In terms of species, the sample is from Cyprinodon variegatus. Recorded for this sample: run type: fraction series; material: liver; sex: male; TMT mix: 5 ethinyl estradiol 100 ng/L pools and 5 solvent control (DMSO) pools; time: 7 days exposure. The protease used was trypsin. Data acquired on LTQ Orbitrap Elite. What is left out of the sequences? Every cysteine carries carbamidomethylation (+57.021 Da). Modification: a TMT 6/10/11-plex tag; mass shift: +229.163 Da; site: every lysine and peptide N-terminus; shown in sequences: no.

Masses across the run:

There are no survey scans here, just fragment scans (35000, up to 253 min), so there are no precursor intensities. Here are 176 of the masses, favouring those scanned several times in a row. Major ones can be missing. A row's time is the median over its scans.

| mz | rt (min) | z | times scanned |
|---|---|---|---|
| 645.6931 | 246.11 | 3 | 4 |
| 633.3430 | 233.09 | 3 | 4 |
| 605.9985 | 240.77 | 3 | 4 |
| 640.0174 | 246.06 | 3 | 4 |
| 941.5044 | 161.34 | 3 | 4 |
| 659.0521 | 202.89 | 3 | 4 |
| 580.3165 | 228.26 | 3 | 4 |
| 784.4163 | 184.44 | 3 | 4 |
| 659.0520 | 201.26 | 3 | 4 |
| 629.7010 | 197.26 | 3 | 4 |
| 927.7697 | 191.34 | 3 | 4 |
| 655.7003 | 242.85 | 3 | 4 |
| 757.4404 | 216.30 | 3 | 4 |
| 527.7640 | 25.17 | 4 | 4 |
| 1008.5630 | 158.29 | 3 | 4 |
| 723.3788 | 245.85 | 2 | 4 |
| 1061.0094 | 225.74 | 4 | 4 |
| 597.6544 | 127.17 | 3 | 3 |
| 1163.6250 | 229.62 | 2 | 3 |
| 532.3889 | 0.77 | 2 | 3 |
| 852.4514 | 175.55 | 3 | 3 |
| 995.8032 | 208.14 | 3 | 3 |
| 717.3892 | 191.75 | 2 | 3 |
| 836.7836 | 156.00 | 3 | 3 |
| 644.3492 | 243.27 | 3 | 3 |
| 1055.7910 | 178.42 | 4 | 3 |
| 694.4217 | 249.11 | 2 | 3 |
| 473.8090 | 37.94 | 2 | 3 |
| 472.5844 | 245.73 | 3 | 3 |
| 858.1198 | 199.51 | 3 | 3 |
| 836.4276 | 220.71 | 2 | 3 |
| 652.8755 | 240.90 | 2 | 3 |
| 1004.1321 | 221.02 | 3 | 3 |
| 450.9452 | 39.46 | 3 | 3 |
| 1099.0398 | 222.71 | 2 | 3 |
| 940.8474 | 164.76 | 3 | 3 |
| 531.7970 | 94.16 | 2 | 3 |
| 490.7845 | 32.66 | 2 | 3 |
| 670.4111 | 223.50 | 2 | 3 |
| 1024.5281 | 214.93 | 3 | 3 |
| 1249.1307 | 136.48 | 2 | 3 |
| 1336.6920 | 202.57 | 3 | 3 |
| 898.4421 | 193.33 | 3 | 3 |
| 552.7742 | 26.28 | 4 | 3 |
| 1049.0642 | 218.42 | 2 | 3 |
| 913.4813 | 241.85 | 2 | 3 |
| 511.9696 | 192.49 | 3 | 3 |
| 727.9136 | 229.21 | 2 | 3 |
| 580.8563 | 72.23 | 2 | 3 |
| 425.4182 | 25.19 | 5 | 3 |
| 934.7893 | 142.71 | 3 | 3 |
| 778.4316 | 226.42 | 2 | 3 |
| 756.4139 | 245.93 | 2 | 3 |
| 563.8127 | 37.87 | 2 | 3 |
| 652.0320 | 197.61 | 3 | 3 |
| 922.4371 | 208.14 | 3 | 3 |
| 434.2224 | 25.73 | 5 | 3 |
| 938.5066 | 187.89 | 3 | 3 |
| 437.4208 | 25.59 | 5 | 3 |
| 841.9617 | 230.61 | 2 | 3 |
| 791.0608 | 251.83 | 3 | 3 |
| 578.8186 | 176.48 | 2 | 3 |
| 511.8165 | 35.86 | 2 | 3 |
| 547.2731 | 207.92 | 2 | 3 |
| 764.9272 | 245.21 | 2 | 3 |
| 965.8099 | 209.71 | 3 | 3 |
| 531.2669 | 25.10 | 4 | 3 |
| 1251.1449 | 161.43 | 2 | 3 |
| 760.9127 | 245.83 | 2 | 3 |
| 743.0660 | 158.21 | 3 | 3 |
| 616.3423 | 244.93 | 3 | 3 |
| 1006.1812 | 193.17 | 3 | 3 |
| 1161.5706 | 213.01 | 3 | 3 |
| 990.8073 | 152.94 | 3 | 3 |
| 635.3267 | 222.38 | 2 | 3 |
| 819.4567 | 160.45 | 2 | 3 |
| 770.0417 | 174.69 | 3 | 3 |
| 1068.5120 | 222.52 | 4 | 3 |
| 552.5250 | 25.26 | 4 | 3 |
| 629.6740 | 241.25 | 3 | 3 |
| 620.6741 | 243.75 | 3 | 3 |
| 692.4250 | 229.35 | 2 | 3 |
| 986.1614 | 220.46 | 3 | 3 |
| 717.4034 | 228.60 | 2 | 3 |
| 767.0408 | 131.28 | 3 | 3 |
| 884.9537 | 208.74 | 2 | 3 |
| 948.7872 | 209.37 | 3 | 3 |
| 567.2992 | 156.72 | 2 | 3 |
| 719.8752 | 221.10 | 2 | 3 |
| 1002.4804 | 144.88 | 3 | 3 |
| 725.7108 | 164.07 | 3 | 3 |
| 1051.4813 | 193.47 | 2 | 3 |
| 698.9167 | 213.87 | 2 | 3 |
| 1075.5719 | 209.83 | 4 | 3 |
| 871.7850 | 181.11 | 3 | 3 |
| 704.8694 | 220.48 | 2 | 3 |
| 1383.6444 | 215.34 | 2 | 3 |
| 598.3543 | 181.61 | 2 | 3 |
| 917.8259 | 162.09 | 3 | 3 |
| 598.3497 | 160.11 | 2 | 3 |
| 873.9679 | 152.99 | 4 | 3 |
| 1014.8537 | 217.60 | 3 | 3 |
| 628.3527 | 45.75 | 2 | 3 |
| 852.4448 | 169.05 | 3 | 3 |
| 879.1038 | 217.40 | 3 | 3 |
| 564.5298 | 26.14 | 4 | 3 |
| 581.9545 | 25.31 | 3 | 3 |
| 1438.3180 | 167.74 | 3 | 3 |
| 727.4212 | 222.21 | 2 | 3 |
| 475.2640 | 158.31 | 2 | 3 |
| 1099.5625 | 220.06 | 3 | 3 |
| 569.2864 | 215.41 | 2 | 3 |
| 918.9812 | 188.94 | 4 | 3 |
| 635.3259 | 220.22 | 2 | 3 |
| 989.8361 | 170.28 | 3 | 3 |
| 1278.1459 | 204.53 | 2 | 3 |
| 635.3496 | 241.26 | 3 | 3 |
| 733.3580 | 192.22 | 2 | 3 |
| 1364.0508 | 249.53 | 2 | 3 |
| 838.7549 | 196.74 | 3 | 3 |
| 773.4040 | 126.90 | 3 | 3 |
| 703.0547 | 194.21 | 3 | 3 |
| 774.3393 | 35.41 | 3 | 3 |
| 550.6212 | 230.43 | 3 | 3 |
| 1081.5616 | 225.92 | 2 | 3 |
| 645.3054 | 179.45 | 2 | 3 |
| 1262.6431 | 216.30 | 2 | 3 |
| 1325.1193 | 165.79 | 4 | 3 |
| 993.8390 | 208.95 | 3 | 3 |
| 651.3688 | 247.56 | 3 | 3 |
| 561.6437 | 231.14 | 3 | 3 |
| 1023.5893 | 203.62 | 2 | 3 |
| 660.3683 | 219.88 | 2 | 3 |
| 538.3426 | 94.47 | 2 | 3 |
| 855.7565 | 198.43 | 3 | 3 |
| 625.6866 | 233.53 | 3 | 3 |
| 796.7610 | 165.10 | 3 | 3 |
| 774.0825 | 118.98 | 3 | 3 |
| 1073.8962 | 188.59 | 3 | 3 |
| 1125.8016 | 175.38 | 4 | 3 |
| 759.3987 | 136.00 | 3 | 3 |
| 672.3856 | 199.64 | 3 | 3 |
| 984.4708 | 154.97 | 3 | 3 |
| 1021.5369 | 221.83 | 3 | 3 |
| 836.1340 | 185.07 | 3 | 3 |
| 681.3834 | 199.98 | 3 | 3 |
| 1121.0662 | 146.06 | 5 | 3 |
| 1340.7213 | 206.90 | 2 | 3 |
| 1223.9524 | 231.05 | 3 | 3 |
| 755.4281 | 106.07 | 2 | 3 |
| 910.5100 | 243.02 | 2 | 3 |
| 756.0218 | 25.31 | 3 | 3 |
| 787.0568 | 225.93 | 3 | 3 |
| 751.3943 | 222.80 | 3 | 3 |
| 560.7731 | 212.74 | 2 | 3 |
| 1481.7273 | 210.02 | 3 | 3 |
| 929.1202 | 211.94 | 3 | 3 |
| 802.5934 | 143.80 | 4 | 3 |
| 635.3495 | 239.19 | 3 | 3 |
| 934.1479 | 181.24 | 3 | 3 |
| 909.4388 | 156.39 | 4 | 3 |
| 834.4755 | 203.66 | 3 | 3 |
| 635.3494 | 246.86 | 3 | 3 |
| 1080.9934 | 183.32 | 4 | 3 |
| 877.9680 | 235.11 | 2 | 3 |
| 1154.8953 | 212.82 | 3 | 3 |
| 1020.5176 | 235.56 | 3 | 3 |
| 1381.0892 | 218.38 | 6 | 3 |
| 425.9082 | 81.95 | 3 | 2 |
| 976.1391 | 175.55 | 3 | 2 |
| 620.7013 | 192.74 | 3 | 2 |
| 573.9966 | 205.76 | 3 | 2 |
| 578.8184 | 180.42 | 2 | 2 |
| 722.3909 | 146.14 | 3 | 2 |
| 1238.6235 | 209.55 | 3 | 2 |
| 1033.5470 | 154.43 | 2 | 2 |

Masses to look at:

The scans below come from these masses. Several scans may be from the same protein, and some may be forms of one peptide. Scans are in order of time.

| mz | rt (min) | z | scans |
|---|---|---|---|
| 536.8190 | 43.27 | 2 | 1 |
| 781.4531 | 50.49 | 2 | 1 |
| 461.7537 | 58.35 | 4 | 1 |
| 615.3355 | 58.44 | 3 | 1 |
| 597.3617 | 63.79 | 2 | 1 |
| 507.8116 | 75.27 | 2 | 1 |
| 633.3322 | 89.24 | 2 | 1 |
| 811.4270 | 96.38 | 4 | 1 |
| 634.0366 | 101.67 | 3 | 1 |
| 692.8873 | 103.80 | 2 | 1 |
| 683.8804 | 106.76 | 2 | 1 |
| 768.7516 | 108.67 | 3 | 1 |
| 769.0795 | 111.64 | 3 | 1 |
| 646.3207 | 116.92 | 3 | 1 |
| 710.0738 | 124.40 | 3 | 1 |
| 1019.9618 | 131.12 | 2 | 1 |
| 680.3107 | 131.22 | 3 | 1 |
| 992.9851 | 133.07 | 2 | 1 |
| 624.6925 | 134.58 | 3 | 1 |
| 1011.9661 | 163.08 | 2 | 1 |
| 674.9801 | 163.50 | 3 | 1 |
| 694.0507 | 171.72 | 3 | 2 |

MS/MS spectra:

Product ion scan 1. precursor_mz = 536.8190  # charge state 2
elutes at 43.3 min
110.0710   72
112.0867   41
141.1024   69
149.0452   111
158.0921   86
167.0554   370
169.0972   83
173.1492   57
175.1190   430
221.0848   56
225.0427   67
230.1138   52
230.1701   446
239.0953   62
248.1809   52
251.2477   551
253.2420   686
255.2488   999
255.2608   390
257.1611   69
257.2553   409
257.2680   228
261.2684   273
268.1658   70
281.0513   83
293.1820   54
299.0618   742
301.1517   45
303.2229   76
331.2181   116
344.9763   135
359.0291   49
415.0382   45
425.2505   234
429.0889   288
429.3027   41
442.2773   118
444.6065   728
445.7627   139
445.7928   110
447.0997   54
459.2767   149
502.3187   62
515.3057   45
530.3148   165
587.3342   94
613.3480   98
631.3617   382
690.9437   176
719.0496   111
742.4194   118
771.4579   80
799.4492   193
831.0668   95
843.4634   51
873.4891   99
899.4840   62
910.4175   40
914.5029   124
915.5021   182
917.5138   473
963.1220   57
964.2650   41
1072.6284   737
Putative peptide: TQATPAVR (0.99)
Protein: Dihydrolipoamide acetyltransferase component of pyruvate dehydrogenase complex (A0A3Q2D7W0)
Annotated peaks:
  175.1190 y1
  442.2773 y4
  742.4194 y7
  331.2181 b1
  459.2767 b2
  530.3148 b3
  631.3617 b4
  799.4492 b6
  158.0921 y1-NH3
  257.1611 y2-NH3
  425.2505 y4-NH3
  613.3480 b4-H2O
  303.2229 a1
  502.3187 a3
  771.4579 a6
  1072.6284 p
  112.0867 imm. R-NH3
  230.1701 tag ion

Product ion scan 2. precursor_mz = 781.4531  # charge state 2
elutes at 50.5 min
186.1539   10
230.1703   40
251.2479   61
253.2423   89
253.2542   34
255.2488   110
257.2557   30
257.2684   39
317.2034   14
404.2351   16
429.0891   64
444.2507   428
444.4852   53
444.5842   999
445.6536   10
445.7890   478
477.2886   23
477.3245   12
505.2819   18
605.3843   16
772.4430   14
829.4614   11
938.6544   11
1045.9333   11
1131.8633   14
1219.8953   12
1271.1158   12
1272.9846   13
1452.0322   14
Putative peptide: SSTPVQQQTK (0.90)
Protein: La ribonucleoprotein 1, translational regulator (A0A3Q2DJB8)
Annotated peaks:
  477.3245 y2
  605.3843 y3
  317.2034 b1
  404.2351 b2
  505.2819 b3
  829.4614 b6
  477.2886 a3
  772.4430 p-H2O^2
  230.1703 tag ion

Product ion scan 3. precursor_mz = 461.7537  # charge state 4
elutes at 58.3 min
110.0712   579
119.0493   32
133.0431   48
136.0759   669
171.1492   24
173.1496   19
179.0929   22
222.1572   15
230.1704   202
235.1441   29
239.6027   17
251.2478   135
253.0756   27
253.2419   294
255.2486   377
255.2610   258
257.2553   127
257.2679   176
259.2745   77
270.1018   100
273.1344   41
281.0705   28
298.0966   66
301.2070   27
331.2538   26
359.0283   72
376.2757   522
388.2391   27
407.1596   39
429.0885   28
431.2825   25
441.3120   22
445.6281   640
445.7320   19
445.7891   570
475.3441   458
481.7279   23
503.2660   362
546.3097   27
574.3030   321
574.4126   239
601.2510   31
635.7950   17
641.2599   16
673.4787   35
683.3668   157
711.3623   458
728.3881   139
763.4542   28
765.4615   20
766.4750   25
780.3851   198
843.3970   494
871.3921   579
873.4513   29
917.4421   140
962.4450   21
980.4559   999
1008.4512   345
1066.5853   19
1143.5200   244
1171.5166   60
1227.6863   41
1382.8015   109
Putative peptide: ASDAHCHYVVVK (0.99)
Protein: Acyl-coenzyme A oxidase (A0A3Q2D1G6)
Annotated peaks:
  376.2757 y1
  475.3441 y2
  574.4126 y3
  673.4787 y4
  301.2070 b1
  388.2391 b2
  503.2660 b3
  574.3030 b4
  711.3623 b5
  871.3921 b6
  1008.4512 b7
  1171.5166 b8
  635.7950 b9^2
  546.3097 a4
  683.3668 a5
  843.3970 a6
  980.4559 a7
  1143.5200 a8
  270.1018 int HC-CO
  298.0966 int HC
  110.0712 imm. H
  133.0431 imm. C(cam)
  136.0759 imm. Y
  230.1704 tag ion

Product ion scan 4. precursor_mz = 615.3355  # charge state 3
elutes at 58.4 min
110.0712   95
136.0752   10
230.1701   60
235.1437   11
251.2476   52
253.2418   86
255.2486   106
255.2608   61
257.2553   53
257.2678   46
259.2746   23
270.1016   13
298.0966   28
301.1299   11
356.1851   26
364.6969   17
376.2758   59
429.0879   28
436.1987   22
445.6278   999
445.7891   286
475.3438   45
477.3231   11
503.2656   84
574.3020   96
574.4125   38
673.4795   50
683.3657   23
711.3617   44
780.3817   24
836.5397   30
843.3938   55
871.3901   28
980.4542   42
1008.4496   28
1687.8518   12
The same neutral mass as scan 3, at another charge and at about the same time. The peaks in common include that scan's b4, b5, b6, b7, y1, y2, y3 and y4.
Putative peptide: ASDAHCHYVVVK (0.99)
Protein: Acyl-coenzyme A oxidase (A0A3Q2D1G6)
Annotated peaks:
  376.2758 y1
  475.3438 y2
  574.4125 y3
  673.4795 y4
  836.5397 y5
  503.2656 b3
  574.3020 b4
  711.3617 b5
  356.1851 b5^2
  871.3901 b6
  436.1987 b6^2
  1008.4496 b7
  683.3657 a5
  843.3938 a6
  980.4542 a7
  110.0712 imm. H
  136.0752 imm. Y
  230.1701 tag ion

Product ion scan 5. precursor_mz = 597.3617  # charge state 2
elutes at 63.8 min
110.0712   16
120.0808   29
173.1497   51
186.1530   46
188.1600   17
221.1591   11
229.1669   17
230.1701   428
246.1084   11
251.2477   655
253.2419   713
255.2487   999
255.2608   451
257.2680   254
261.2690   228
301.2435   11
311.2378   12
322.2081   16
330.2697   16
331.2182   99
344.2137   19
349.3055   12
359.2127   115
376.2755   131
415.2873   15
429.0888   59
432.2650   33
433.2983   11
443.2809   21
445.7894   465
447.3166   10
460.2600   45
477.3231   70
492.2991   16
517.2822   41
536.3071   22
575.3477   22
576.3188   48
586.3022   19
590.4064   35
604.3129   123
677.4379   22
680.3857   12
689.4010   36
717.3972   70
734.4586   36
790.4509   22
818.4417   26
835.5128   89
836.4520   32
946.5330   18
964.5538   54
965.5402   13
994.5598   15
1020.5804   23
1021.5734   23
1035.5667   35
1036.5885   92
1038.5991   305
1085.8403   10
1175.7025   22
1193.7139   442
Putative peptide: ETGSLTK (0.90)
Protein: Si:ch211-175m2.5 (A0A3Q2DFW1)
Annotated peaks:
  376.2755 y1
  477.3231 y2
  590.4064 y3
  677.4379 y4
  734.4586 y5
  835.5128 y6
  359.2127 b1
  460.2600 b2
  517.2822 b3
  604.3129 b4
  717.3972 b5
  818.4417 b6
  586.3022 b4-H2O
  331.2182 a1
  432.2650 a2
  576.3188 a4
  689.4010 a5
  790.4509 a6
  1193.7139 p
  230.1701 tag ion

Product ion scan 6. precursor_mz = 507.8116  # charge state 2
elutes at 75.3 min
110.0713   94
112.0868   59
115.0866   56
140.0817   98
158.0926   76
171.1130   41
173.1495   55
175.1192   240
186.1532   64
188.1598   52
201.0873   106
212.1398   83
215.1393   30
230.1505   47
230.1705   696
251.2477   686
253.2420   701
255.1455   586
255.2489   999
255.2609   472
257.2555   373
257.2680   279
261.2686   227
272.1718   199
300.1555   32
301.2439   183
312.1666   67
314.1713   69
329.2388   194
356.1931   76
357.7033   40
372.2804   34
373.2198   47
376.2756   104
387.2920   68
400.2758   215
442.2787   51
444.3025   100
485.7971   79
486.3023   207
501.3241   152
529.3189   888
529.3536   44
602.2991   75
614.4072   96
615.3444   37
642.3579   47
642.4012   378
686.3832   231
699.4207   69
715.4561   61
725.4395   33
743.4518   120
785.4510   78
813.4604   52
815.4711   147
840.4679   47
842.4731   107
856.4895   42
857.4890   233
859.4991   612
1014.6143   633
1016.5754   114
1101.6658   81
Putative peptide: VAELTPR (0.99)
Protein: Si:ch211-175m2.5 (A0A3Q2DFW1)
Annotated peaks:
  175.1192 y1
  272.1718 y2
  373.2198 y3
  486.3023 y4
  615.3444 y5
  686.3832 y6
  329.2388 b1
  400.2758 b2
  529.3189 b3
  642.4012 b4
  743.4518 b5
  158.0926 y1-NH3
  255.1455 y2-NH3
  356.1931 y3-NH3
  725.4395 b5-H2O
  301.2439 a1
  372.2804 a2
  501.3241 a3
  614.4072 a4
  715.4561 a5
  1014.6143 p
  314.1713 int AEL
  112.0868 imm. R-NH3
  230.1705 tag ion

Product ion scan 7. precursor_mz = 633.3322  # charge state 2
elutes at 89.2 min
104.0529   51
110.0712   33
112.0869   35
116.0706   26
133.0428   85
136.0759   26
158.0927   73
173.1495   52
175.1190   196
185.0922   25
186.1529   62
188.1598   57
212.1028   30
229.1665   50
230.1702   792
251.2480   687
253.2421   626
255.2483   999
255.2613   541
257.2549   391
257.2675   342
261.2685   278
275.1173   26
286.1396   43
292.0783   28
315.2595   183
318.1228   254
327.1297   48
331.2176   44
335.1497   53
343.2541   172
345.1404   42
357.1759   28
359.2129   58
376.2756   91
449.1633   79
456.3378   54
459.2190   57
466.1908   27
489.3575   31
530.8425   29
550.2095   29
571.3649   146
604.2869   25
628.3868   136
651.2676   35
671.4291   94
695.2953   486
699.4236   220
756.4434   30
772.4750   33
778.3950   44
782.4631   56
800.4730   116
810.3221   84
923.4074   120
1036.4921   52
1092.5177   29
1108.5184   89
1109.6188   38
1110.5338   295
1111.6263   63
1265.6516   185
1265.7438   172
Putative peptide: IIDGATMCR (0.99)
Protein: Dihydrolipoamide acetyltransferase component of pyruvate dehydrogenase complex (A0A3Q2D7W0)
Annotated peaks:
  175.1190 y1
  335.1497 y2
  466.1908 y3
  695.2953 y6
  810.3221 y7
  923.4074 y8
  343.2541 b1
  456.3378 b2
  571.3649 b3
  628.3868 b4
  699.4236 b5
  800.4730 b6
  158.0927 y1-NH3
  318.1228 y2-NH3
  449.1633 y3-NH3
  550.2095 y4-NH3
  275.1173 y4-H2O^2
  782.4631 b6-H2O
  315.2595 a1
  671.4291 a5
  772.4750 a6
  1265.6516 p
  286.1396 int IDG
  345.1404 int DGAT
  357.1759 int IDGA
  104.0529 imm. M
  112.0869 imm. R-NH3
  133.0428 imm. C(cam)
  230.1702 tag ion

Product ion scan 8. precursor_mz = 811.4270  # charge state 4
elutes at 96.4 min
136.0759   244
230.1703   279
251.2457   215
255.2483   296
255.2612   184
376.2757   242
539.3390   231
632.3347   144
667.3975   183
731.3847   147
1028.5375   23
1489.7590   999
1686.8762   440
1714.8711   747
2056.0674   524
Putative peptide: HQSEIRPGEPEPQILDYQTQQYK (0.90)
Protein: Acyl-coenzyme A oxidase (A0A3Q2D1G6)
Annotated peaks:
  376.2757 y1
  539.3390 y2
  667.3975 y3
  632.3347 b9^2
  1489.7590 b11
  1714.8711 b13
  2056.0674 b16
  1028.5375 b16^2
  1686.8762 a13
  136.0759 imm. Y
  230.1703 tag ion

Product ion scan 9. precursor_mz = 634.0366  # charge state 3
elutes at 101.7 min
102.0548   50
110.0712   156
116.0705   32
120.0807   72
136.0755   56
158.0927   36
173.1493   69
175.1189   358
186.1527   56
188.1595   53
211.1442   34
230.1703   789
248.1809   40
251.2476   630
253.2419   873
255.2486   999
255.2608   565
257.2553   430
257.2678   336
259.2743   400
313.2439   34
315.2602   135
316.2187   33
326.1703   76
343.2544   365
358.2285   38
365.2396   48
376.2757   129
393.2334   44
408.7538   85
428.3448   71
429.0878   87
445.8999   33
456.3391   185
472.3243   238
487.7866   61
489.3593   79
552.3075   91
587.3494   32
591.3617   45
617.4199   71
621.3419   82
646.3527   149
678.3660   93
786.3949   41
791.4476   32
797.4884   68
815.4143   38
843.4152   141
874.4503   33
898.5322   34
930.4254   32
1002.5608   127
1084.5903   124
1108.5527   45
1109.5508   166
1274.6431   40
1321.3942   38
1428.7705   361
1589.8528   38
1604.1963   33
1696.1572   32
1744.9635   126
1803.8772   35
Putative peptide: NKDGETPLDIAIR (0.99)
Protein: Ankyrin repeat domain 22 (A0A3Q2DC03)
Annotated peaks:
  175.1189 y1
  472.3243 y4
  587.3494 y5
  797.4884 y7
  898.5322 y8
  1084.5903 y10
  408.7538 b3^2
  1002.5608 b5
  552.3075 b6^2
  1428.7705 b9
  158.0927 y1-NH3
  316.2187 a1
  102.0548 imm. E
  230.1703 tag ion

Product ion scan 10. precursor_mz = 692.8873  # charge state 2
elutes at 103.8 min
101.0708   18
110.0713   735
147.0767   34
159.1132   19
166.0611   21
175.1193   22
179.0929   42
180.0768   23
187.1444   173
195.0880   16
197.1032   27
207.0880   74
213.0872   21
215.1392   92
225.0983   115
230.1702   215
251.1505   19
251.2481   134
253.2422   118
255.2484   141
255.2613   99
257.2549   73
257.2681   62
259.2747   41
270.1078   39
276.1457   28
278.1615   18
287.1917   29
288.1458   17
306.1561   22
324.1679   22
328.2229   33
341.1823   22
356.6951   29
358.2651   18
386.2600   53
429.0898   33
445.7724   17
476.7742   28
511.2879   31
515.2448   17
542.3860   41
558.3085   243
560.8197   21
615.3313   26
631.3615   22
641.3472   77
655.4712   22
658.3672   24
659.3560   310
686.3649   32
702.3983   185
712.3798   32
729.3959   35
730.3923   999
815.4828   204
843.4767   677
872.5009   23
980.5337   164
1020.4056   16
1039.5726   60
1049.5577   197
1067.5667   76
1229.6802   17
Putative peptide: GVGDTAIHSVLS (0.99)
Protein: Acyl-coenzyme A oxidase (A0A3Q2D1G6)
Annotated peaks:
  287.1917 b1
  386.2600 b2
  558.3085 b4
  659.3560 b5
  730.3923 b6
  843.4767 b7
  980.5337 b8
  1067.5667 b9
  641.3472 b5-H2O
  712.3798 b6-H2O
  1049.5577 b9-H2O
  631.3615 b11-H2O^2
  358.2651 a2
  702.3983 a6
  815.4828 a7
  1039.5726 a9
  197.1032 int HS-CO
  207.0880 int HS-H2O
  225.0983 int HS
  251.1505 int IH
  306.1561 int HSV-H2O
  324.1679 int HSV
  110.0713 imm. H
  230.1702 tag ion

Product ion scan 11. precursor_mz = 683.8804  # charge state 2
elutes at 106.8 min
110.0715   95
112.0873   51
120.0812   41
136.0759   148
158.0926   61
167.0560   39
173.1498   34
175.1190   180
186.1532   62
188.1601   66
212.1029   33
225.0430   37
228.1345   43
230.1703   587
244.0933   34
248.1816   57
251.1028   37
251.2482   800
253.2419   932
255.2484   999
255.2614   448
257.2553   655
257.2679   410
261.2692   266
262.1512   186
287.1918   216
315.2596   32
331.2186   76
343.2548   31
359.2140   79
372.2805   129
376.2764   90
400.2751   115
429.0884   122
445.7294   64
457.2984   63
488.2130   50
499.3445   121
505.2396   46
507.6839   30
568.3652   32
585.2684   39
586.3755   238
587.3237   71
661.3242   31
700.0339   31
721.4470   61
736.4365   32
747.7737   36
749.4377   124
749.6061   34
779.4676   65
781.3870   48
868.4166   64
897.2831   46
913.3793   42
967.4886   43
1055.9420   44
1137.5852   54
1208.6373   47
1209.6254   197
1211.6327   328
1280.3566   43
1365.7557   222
Putative peptide: GIVSYLNESR (0.99)
Protein: Acyl-coenzyme A oxidase (A0A3Q2D1G6)
Annotated peaks:
  175.1190 y1
  262.1512 y2
  505.2396 y4
  781.3870 y6
  868.4166 y7
  967.4886 y8
  287.1918 b1
  400.2751 b2
  499.3445 b3
  586.3755 b4
  749.4377 b5
  158.0926 y1-NH3
  488.2130 y4-NH3
  568.3652 b4-H2O
  372.2805 a2
  721.4470 a5
  112.0873 imm. R-NH3
  136.0759 imm. Y
  230.1703 tag ion

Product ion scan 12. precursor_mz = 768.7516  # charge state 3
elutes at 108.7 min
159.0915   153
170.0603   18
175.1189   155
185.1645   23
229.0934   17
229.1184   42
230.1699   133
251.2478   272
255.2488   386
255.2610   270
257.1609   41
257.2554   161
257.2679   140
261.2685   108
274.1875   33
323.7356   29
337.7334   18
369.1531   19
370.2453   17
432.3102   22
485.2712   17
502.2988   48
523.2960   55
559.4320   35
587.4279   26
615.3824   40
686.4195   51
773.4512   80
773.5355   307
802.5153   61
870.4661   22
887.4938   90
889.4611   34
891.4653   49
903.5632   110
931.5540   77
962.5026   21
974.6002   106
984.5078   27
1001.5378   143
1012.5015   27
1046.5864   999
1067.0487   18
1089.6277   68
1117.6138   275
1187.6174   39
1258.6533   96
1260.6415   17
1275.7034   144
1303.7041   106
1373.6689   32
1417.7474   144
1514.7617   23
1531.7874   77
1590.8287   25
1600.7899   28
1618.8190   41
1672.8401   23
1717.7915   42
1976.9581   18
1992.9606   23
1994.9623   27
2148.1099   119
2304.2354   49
Putative peptide: KSQEDAWNNSAIDLVR (0.99)
Protein: Acyl-coenzyme A oxidase (A0A3Q2D1G6)
Annotated peaks:
  175.1189 y1
  274.1875 y2
  502.2988 y4
  615.3824 y5
  686.4195 y6
  773.4512 y7
  887.4938 y8
  1001.5378 y9
  1187.6174 y10
  1258.6533 y11
  1373.6689 y12
  587.4279 b1
  337.7334 b2^2
  802.5153 b3
  931.5540 b4
  1046.5864 b5
  1303.7041 b7
  1417.7474 b8
  1531.7874 b9
  1618.8190 b10
  257.1609 y2-NH3
  370.2453 y3-NH3
  485.2712 y4-NH3
  870.4661 y8-NH3
  984.5078 y9-NH3
  1514.7617 b9-NH3
  1672.8401 b11-NH3
  559.4320 a1
  903.5632 a4
  1275.7034 a7
  1590.8287 a10
  2304.2354 p
  229.0934 int NN
  229.1184 int ID
  159.0915 imm. W
  230.1699 tag ion

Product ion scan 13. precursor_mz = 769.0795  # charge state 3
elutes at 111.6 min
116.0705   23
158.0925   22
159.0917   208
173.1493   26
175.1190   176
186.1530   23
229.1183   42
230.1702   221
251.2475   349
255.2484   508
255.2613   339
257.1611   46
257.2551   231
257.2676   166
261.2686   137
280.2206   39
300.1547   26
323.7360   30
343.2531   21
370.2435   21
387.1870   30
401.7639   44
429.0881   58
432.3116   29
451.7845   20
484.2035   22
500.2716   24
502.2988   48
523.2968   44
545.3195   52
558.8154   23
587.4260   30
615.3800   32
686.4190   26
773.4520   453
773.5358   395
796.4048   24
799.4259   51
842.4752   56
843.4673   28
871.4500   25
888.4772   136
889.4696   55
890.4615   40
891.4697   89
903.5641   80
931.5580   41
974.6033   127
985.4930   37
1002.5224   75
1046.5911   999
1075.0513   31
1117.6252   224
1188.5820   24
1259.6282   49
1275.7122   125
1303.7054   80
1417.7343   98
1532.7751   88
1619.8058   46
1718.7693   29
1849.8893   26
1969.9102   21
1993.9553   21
Compared with scan 12, this peptide measures about 0.98 Da heavier. Recurring here: scan 12's b5, b7, b8, y1, y4, y5, y6 and y7. Shifted by that mass: that scan's b9 to 1532.7751, b10 to 1619.8058, y8 to 888.4772, y9 to 1002.5224, y11 to 1259.6282.
Putative peptide: KSQEDAWNN[Deamidated]SAIDLVR (0.99)
Protein: Acyl-coenzyme A oxidase (A0A3Q2D1G6)
Annotated peaks:
  175.1190 y1
  502.2988 y4
  615.3800 y5
  686.4190 y6
  773.4520 y7
  888.4772 y8
  1002.5224 y9
  1259.6282 y11
  587.4260 b1
  401.7639 b3^2
  931.5580 b4
  1046.5911 b5
  1117.6252 b6
  1303.7054 b7
  1417.7343 b8
  1532.7751 b9
  1619.8058 b10
  158.0925 y1-NH3
  257.1611 y2-NH3
  370.2435 y3-NH3
  871.4500 y8-NH3
  985.4930 y9-NH3
  903.5641 a4
  1275.7122 a7
  229.1183 int ID
  300.1547 int AID
  387.1870 int N[Deamidated]SAI
  159.0917 imm. W
  230.1702 tag ion

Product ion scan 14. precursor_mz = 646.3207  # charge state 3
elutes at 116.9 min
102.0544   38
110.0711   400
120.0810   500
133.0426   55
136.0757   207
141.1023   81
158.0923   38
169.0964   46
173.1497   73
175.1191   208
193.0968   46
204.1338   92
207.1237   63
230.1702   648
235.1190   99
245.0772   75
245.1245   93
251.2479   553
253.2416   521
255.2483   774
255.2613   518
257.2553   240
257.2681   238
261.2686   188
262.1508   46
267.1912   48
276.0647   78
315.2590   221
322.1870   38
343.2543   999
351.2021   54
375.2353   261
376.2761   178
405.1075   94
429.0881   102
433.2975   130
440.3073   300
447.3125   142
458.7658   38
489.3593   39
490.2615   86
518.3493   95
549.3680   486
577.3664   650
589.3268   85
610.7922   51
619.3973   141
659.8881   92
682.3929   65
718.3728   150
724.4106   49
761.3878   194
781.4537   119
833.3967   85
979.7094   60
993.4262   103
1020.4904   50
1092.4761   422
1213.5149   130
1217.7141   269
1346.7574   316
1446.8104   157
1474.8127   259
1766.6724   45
Putative peptide: IPHFGYCDEVDLSR (0.99)
Protein: Dihydrolipoamide acetyltransferase component of pyruvate dehydrogenase complex (A0A3Q2D7W0)
Annotated peaks:
  175.1191 y1
  262.1508 y2
  375.2353 y3
  490.2615 y4
  589.3268 y5
  718.3728 y6
  833.3967 y7
  993.4262 y8
  1213.5149 y10
  343.2543 b1
  440.3073 b2
  577.3664 b3
  781.4537 b5
  158.0923 y1-NH3
  245.1245 y2-NH3
  315.2590 a1
  549.3680 a3
  207.1237 int PH-CO
  235.1190 int PH
  245.0772 int DE
  276.0647 int CD
  405.1075 int CDE
  102.0544 imm. E
  110.0711 imm. H
  120.0810 imm. F
  133.0426 imm. C(cam)
  136.0757 imm. Y
  230.1702 tag ion

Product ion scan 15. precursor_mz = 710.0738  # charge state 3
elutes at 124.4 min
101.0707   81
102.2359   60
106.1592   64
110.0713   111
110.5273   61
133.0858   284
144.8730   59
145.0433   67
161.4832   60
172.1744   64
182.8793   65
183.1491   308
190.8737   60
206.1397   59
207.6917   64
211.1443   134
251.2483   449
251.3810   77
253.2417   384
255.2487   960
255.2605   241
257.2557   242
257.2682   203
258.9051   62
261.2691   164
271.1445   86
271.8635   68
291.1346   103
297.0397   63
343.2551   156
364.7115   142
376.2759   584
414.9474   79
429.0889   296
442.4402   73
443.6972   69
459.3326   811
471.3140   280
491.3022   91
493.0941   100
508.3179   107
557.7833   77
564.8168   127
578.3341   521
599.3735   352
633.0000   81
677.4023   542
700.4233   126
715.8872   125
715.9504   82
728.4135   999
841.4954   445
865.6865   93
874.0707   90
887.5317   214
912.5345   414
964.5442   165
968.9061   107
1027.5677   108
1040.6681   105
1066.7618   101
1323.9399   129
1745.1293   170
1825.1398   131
Putative peptide: IQQEIANTNPLVSDK (0.99)
Protein: Ubiquitin thioesterase (A0A3Q2CN41)
Annotated peaks:
  376.2759 y1
  491.3022 y2
  578.3341 y3
  677.4023 y4
  887.5317 y6
  343.2551 b1
  471.3140 b2
  599.3735 b3
  728.4135 b4
  841.4954 b5
  912.5345 b6
  700.4233 a4
  101.0707 imm. Q

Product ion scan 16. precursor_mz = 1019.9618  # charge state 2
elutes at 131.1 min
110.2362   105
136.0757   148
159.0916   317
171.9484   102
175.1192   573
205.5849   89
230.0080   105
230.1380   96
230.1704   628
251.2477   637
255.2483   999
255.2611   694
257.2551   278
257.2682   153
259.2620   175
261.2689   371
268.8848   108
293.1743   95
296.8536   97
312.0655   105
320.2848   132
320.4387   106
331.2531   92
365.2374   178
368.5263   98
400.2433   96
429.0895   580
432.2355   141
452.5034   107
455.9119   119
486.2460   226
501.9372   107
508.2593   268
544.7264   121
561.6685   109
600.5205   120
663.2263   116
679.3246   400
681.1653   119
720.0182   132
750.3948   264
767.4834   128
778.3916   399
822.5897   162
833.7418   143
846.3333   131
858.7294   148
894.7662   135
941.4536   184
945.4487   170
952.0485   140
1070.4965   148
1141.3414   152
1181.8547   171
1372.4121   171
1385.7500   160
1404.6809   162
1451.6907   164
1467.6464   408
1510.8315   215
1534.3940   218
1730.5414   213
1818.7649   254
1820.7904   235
Putative peptide: YDGNVYENM[Oxidation]FEWAR (0.99)
Protein: Acyl-coenzyme A oxidase (A0A3Q2D1G6)
Annotated peaks:
  175.1192 y1
  432.2355 y3
  508.2593 b2
  679.3246 b4
  778.3916 b5
  941.4536 b6
  1070.4965 b7
  365.2374 a1
  750.3948 a5
  136.0757 imm. Y
  159.0916 imm. W
  230.1704 tag ion

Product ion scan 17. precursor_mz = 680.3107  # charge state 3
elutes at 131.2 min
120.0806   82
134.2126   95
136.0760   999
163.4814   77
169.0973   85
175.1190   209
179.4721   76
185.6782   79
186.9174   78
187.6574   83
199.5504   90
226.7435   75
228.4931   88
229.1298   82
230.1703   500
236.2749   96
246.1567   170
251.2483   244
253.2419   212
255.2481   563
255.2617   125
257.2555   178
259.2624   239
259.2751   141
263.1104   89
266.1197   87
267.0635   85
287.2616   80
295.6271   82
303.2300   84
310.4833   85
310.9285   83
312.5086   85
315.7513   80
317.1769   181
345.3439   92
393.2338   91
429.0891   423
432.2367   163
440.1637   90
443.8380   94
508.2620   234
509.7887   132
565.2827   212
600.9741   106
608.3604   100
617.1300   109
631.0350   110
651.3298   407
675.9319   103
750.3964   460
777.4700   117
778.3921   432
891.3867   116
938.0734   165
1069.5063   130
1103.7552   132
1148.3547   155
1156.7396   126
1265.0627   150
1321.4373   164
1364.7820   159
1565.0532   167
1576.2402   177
The same neutral mass as scan 16, at another charge and at about the same time. Recurring here: that scan's b2, b5, y1 and y3.
Putative peptide: YDGNVYENM[Oxidation]FEWAR (0.99)
Protein: Acyl-coenzyme A oxidase (A0A3Q2D1G6)
Annotated peaks:
  175.1190 y1
  246.1567 y2
  432.2367 y3
  393.2338 b1
  508.2620 b2
  565.2827 b3
  778.3921 b5
  229.1298 y2-NH3
  750.3964 a5
  120.0806 imm. F
  136.0760 imm. Y
  230.1703 tag ion

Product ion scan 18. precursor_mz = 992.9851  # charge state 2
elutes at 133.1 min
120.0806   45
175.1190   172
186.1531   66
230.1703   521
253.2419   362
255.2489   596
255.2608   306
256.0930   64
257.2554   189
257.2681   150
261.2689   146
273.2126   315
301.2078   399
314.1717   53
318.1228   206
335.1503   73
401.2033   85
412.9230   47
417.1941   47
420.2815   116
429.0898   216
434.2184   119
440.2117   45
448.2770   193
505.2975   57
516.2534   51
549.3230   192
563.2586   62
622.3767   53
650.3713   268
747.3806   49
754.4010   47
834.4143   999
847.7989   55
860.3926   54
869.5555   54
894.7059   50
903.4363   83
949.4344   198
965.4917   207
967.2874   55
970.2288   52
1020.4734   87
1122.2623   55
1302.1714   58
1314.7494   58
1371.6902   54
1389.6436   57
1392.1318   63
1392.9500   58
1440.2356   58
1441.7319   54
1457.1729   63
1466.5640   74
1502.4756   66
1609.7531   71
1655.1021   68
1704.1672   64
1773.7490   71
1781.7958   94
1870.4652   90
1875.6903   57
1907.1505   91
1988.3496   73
Putative peptide: AFTTWEAN[Deamidated]SAIEVCR (0.90)
Protein: Acyl-coenzyme A oxidase (A0A3Q2D1G6)
Annotated peaks:
  175.1190 y1
  335.1503 y2
  434.2184 y3
  563.2586 y4
  747.3806 y6
  834.4143 y7
  949.4344 y8
  1020.4734 y9
  301.2078 b1
  448.2770 b2
  549.3230 b3
  650.3713 b4
  965.4917 b6
  318.1228 y2-NH3
  417.1941 y3-NH3
  273.2126 a1
  420.2815 a2
  622.3767 a4
  314.1717 int AIE
  401.2033 int SAIE
  120.0806 imm. F
  230.1703 tag ion

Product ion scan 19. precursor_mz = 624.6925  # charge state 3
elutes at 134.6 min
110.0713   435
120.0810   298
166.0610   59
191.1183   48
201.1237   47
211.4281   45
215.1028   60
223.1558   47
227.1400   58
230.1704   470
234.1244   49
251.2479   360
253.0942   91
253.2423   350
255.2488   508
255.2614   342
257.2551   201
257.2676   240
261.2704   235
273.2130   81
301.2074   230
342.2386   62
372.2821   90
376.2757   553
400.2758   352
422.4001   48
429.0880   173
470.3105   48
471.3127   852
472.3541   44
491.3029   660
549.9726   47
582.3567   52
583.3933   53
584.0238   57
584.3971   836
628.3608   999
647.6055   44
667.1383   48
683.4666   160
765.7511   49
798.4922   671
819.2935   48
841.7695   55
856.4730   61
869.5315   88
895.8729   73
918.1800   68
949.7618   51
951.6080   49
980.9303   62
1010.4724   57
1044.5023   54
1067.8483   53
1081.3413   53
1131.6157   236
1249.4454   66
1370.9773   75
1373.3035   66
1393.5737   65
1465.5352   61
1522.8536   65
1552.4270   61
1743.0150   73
Putative peptide: AVALVDAFDIHDK (0.99)
Protein: Acyl-coenzyme A oxidase (A0A3Q2D1G6)
Annotated peaks:
  376.2757 y1
  491.3029 y2
  628.3608 y3
  856.4730 y5
  301.2074 b1
  400.2758 b2
  471.3127 b3
  584.3971 b4
  683.4666 b5
  798.4922 b6
  869.5315 b7
  1131.6157 b9
  273.2130 a1
  372.2821 a2
  215.1028 int VD
  253.0942 int HD
  110.0713 imm. H
  120.0810 imm. F
  230.1704 tag ion

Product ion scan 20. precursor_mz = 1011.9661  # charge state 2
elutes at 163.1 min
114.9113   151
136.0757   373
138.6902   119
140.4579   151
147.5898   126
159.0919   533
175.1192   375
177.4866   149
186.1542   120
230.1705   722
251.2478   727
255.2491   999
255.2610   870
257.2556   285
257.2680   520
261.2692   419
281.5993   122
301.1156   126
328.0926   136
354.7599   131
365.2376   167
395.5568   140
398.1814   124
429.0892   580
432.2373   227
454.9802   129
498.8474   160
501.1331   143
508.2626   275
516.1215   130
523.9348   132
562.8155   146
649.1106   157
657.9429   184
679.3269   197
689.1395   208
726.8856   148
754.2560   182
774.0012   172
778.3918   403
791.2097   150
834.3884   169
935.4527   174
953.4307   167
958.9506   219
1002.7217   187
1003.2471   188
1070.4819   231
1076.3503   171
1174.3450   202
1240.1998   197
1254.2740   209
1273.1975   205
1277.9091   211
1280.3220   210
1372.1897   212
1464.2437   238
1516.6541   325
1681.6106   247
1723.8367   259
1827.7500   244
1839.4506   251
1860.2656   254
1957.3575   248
Compared with scan 16, the neutral mass is about 15.99 Da lighter. The peaks in common include that scan's b2, b4, b5, b7, y1 and y3.
Putative peptide: YDGNVYENMFEWAR (0.90)
Protein: Acyl-coenzyme A oxidase (A0A3Q2D1G6)
Annotated peaks:
  175.1192 y1
  432.2373 y3
  953.4307 y7
  508.2626 b2
  679.3269 b4
  778.3918 b5
  1070.4819 b7
  365.2376 a1
  136.0757 imm. Y
  159.0919 imm. W
  230.1705 tag ion

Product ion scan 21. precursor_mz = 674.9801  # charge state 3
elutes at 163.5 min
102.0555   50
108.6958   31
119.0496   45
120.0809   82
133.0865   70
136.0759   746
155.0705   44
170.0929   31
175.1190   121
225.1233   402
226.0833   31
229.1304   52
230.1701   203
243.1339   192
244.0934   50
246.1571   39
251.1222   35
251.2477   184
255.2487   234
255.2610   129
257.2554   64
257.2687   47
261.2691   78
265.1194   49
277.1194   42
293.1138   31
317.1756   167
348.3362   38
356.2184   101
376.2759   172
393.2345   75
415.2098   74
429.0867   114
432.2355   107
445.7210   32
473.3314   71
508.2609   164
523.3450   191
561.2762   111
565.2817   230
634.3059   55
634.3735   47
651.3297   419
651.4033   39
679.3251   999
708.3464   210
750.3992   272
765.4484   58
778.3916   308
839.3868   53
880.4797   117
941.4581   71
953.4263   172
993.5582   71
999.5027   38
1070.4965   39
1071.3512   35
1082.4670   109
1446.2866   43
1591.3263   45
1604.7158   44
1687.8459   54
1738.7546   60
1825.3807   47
Same neutral mass as scan 20, in a different charge state and at about the same time. Recurring here: scan 20's b2, b4, b5, b7, y1, y3 and y7.
Putative peptide: YDGNVYENMFEWAR (0.99)
Protein: Acyl-coenzyme A oxidase (A0A3Q2D1G6)
Annotated peaks:
  175.1190 y1
  246.1571 y2
  432.2355 y3
  561.2762 y4
  708.3464 y5
  839.3868 y6
  953.4263 y7
  1082.4670 y8
  393.2345 b1
  508.2609 b2
  565.2817 b3
  679.3251 b4
  778.3916 b5
  941.4581 b6
  1070.4965 b7
  229.1304 y2-NH3
  415.2098 y3-NH3
  651.3297 a4
  750.3992 a5
  226.0833 int EN-H2O
  244.0934 int EN
  265.1194 int YE-CO
  277.1194 int FE
  293.1138 int YE
  102.0555 imm. E
  120.0809 imm. F
  136.0759 imm. Y
  230.1701 tag ion

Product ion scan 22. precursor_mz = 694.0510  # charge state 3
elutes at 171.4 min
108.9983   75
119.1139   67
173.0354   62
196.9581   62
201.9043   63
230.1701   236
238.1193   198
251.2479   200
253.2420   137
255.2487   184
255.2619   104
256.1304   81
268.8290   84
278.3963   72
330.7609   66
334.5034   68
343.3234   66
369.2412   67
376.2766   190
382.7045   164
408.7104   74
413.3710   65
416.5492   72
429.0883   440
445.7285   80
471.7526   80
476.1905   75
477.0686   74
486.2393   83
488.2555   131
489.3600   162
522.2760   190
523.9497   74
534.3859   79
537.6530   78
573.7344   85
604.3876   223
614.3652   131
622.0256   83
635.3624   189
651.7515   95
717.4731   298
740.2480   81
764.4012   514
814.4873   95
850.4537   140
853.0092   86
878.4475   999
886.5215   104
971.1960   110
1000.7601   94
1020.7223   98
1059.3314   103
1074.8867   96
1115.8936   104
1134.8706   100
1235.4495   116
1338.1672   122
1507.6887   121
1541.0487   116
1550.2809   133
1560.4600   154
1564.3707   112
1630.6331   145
Putative peptide: EYLENPASMVLDLK (0.99)
Protein: Dihydrolipoamide acetyltransferase component of pyruvate dehydrogenase complex (A0A3Q2D7W0)
Annotated peaks:
  376.2766 y1
  489.3600 y2
  604.3876 y3
  717.4731 y4
  522.2760 b2
  635.3624 b3
  764.4012 b4
  878.4475 b5
  850.4537 a5
  238.1193 int PAS-H2O
  256.1304 int PAS
  486.2393 int PASMV
  230.1701 tag ion

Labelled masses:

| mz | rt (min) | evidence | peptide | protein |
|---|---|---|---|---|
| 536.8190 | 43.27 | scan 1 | TQATPAVR | Dihydrolipoamide acetyltransferase component of pyruvate dehydrogenase complex (A0A3Q2D7W0) |
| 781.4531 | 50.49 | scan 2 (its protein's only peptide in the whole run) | SSTPVQQQTK | La ribonucleoprotein 1, translational regulator (A0A3Q2DJB8) (rests on one peptide) |
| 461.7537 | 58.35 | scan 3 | ASDAHCHYVVVK | Acyl-coenzyme A oxidase (A0A3Q2D1G6) |
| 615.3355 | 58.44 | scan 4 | ASDAHCHYVVVK | Acyl-coenzyme A oxidase (A0A3Q2D1G6) |
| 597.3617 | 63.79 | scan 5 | ETGSLTK | Si:ch211-175m2.5 (A0A3Q2DFW1) |
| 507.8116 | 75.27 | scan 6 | VAELTPR | Si:ch211-175m2.5 (A0A3Q2DFW1) |
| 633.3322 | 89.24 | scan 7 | IIDGATMCR | Dihydrolipoamide acetyltransferase component of pyruvate dehydrogenase complex (A0A3Q2D7W0) |
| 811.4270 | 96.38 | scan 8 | HQSEIRPGEPEPQILDYQTQQYK | Acyl-coenzyme A oxidase (A0A3Q2D1G6) |
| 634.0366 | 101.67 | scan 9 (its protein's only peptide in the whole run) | NKDGETPLDIAIR | Ankyrin repeat domain 22 (A0A3Q2DC03) (rests on one peptide) |
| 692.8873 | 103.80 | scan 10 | GVGDTAIHSVLS | Acyl-coenzyme A oxidase (A0A3Q2D1G6) |
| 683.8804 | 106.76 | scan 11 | GIVSYLNESR | Acyl-coenzyme A oxidase (A0A3Q2D1G6) |
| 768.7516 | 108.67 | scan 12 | KSQEDAWNNSAIDLVR | Acyl-coenzyme A oxidase (A0A3Q2D1G6) |
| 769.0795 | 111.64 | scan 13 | KSQEDAWNN[Deamidated]SAIDLVR | Acyl-coenzyme A oxidase (A0A3Q2D1G6) |
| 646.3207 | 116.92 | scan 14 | IPHFGYCDEVDLSR | Dihydrolipoamide acetyltransferase component of pyruvate dehydrogenase complex (A0A3Q2D7W0) |
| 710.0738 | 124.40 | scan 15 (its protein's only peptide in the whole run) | IQQEIANTNPLVSDK | Ubiquitin thioesterase (A0A3Q2CN41) (rests on one peptide) |
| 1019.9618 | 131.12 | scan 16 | YDGNVYENM[Oxidation]FEWAR | Acyl-coenzyme A oxidase (A0A3Q2D1G6) |
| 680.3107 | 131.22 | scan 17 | YDGNVYENM[Oxidation]FEWAR | Acyl-coenzyme A oxidase (A0A3Q2D1G6) |
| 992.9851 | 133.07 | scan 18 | AFTTWEAN[Deamidated]SAIEVCR | Acyl-coenzyme A oxidase (A0A3Q2D1G6) |
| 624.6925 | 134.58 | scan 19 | AVALVDAFDIHDK | Acyl-coenzyme A oxidase (A0A3Q2D1G6) |
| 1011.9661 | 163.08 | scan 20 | YDGNVYENMFEWAR | Acyl-coenzyme A oxidase (A0A3Q2D1G6) |
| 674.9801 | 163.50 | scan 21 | YDGNVYENMFEWAR | Acyl-coenzyme A oxidase (A0A3Q2D1G6) |
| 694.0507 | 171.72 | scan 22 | EYLENPASMVLDLK | Dihydrolipoamide acetyltransferase component of pyruvate dehydrogenase complex (A0A3Q2D7W0) |

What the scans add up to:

- Scans 1, 7, 14 and 22: 4 peptides of Dihydrolipoamide acetyltransferase component of pyruvate dehydrogenase complex (A0A3Q2D7W0). These scans cover residues 174-181, 287-300, 468-476 and 483-496 of its 496 residues.
- Scans 3, 4, 8, 10, 11, 12, 13, 16, 17, 18, 19, 20 and 21: 8 peptides of Acyl-coenzyme A oxidase (A0A3Q2D1G6). These scans cover residues 308-330, 379-393, 450-459, 510-537, 545-556, 603-615 and 624-637 of its 661 residues.
- Scans 5 and 6: 2 peptides of Si:ch211-175m2.5 (A0A3Q2DFW1). These scans cover residues 103-109 and 155-161 of its 242 residues.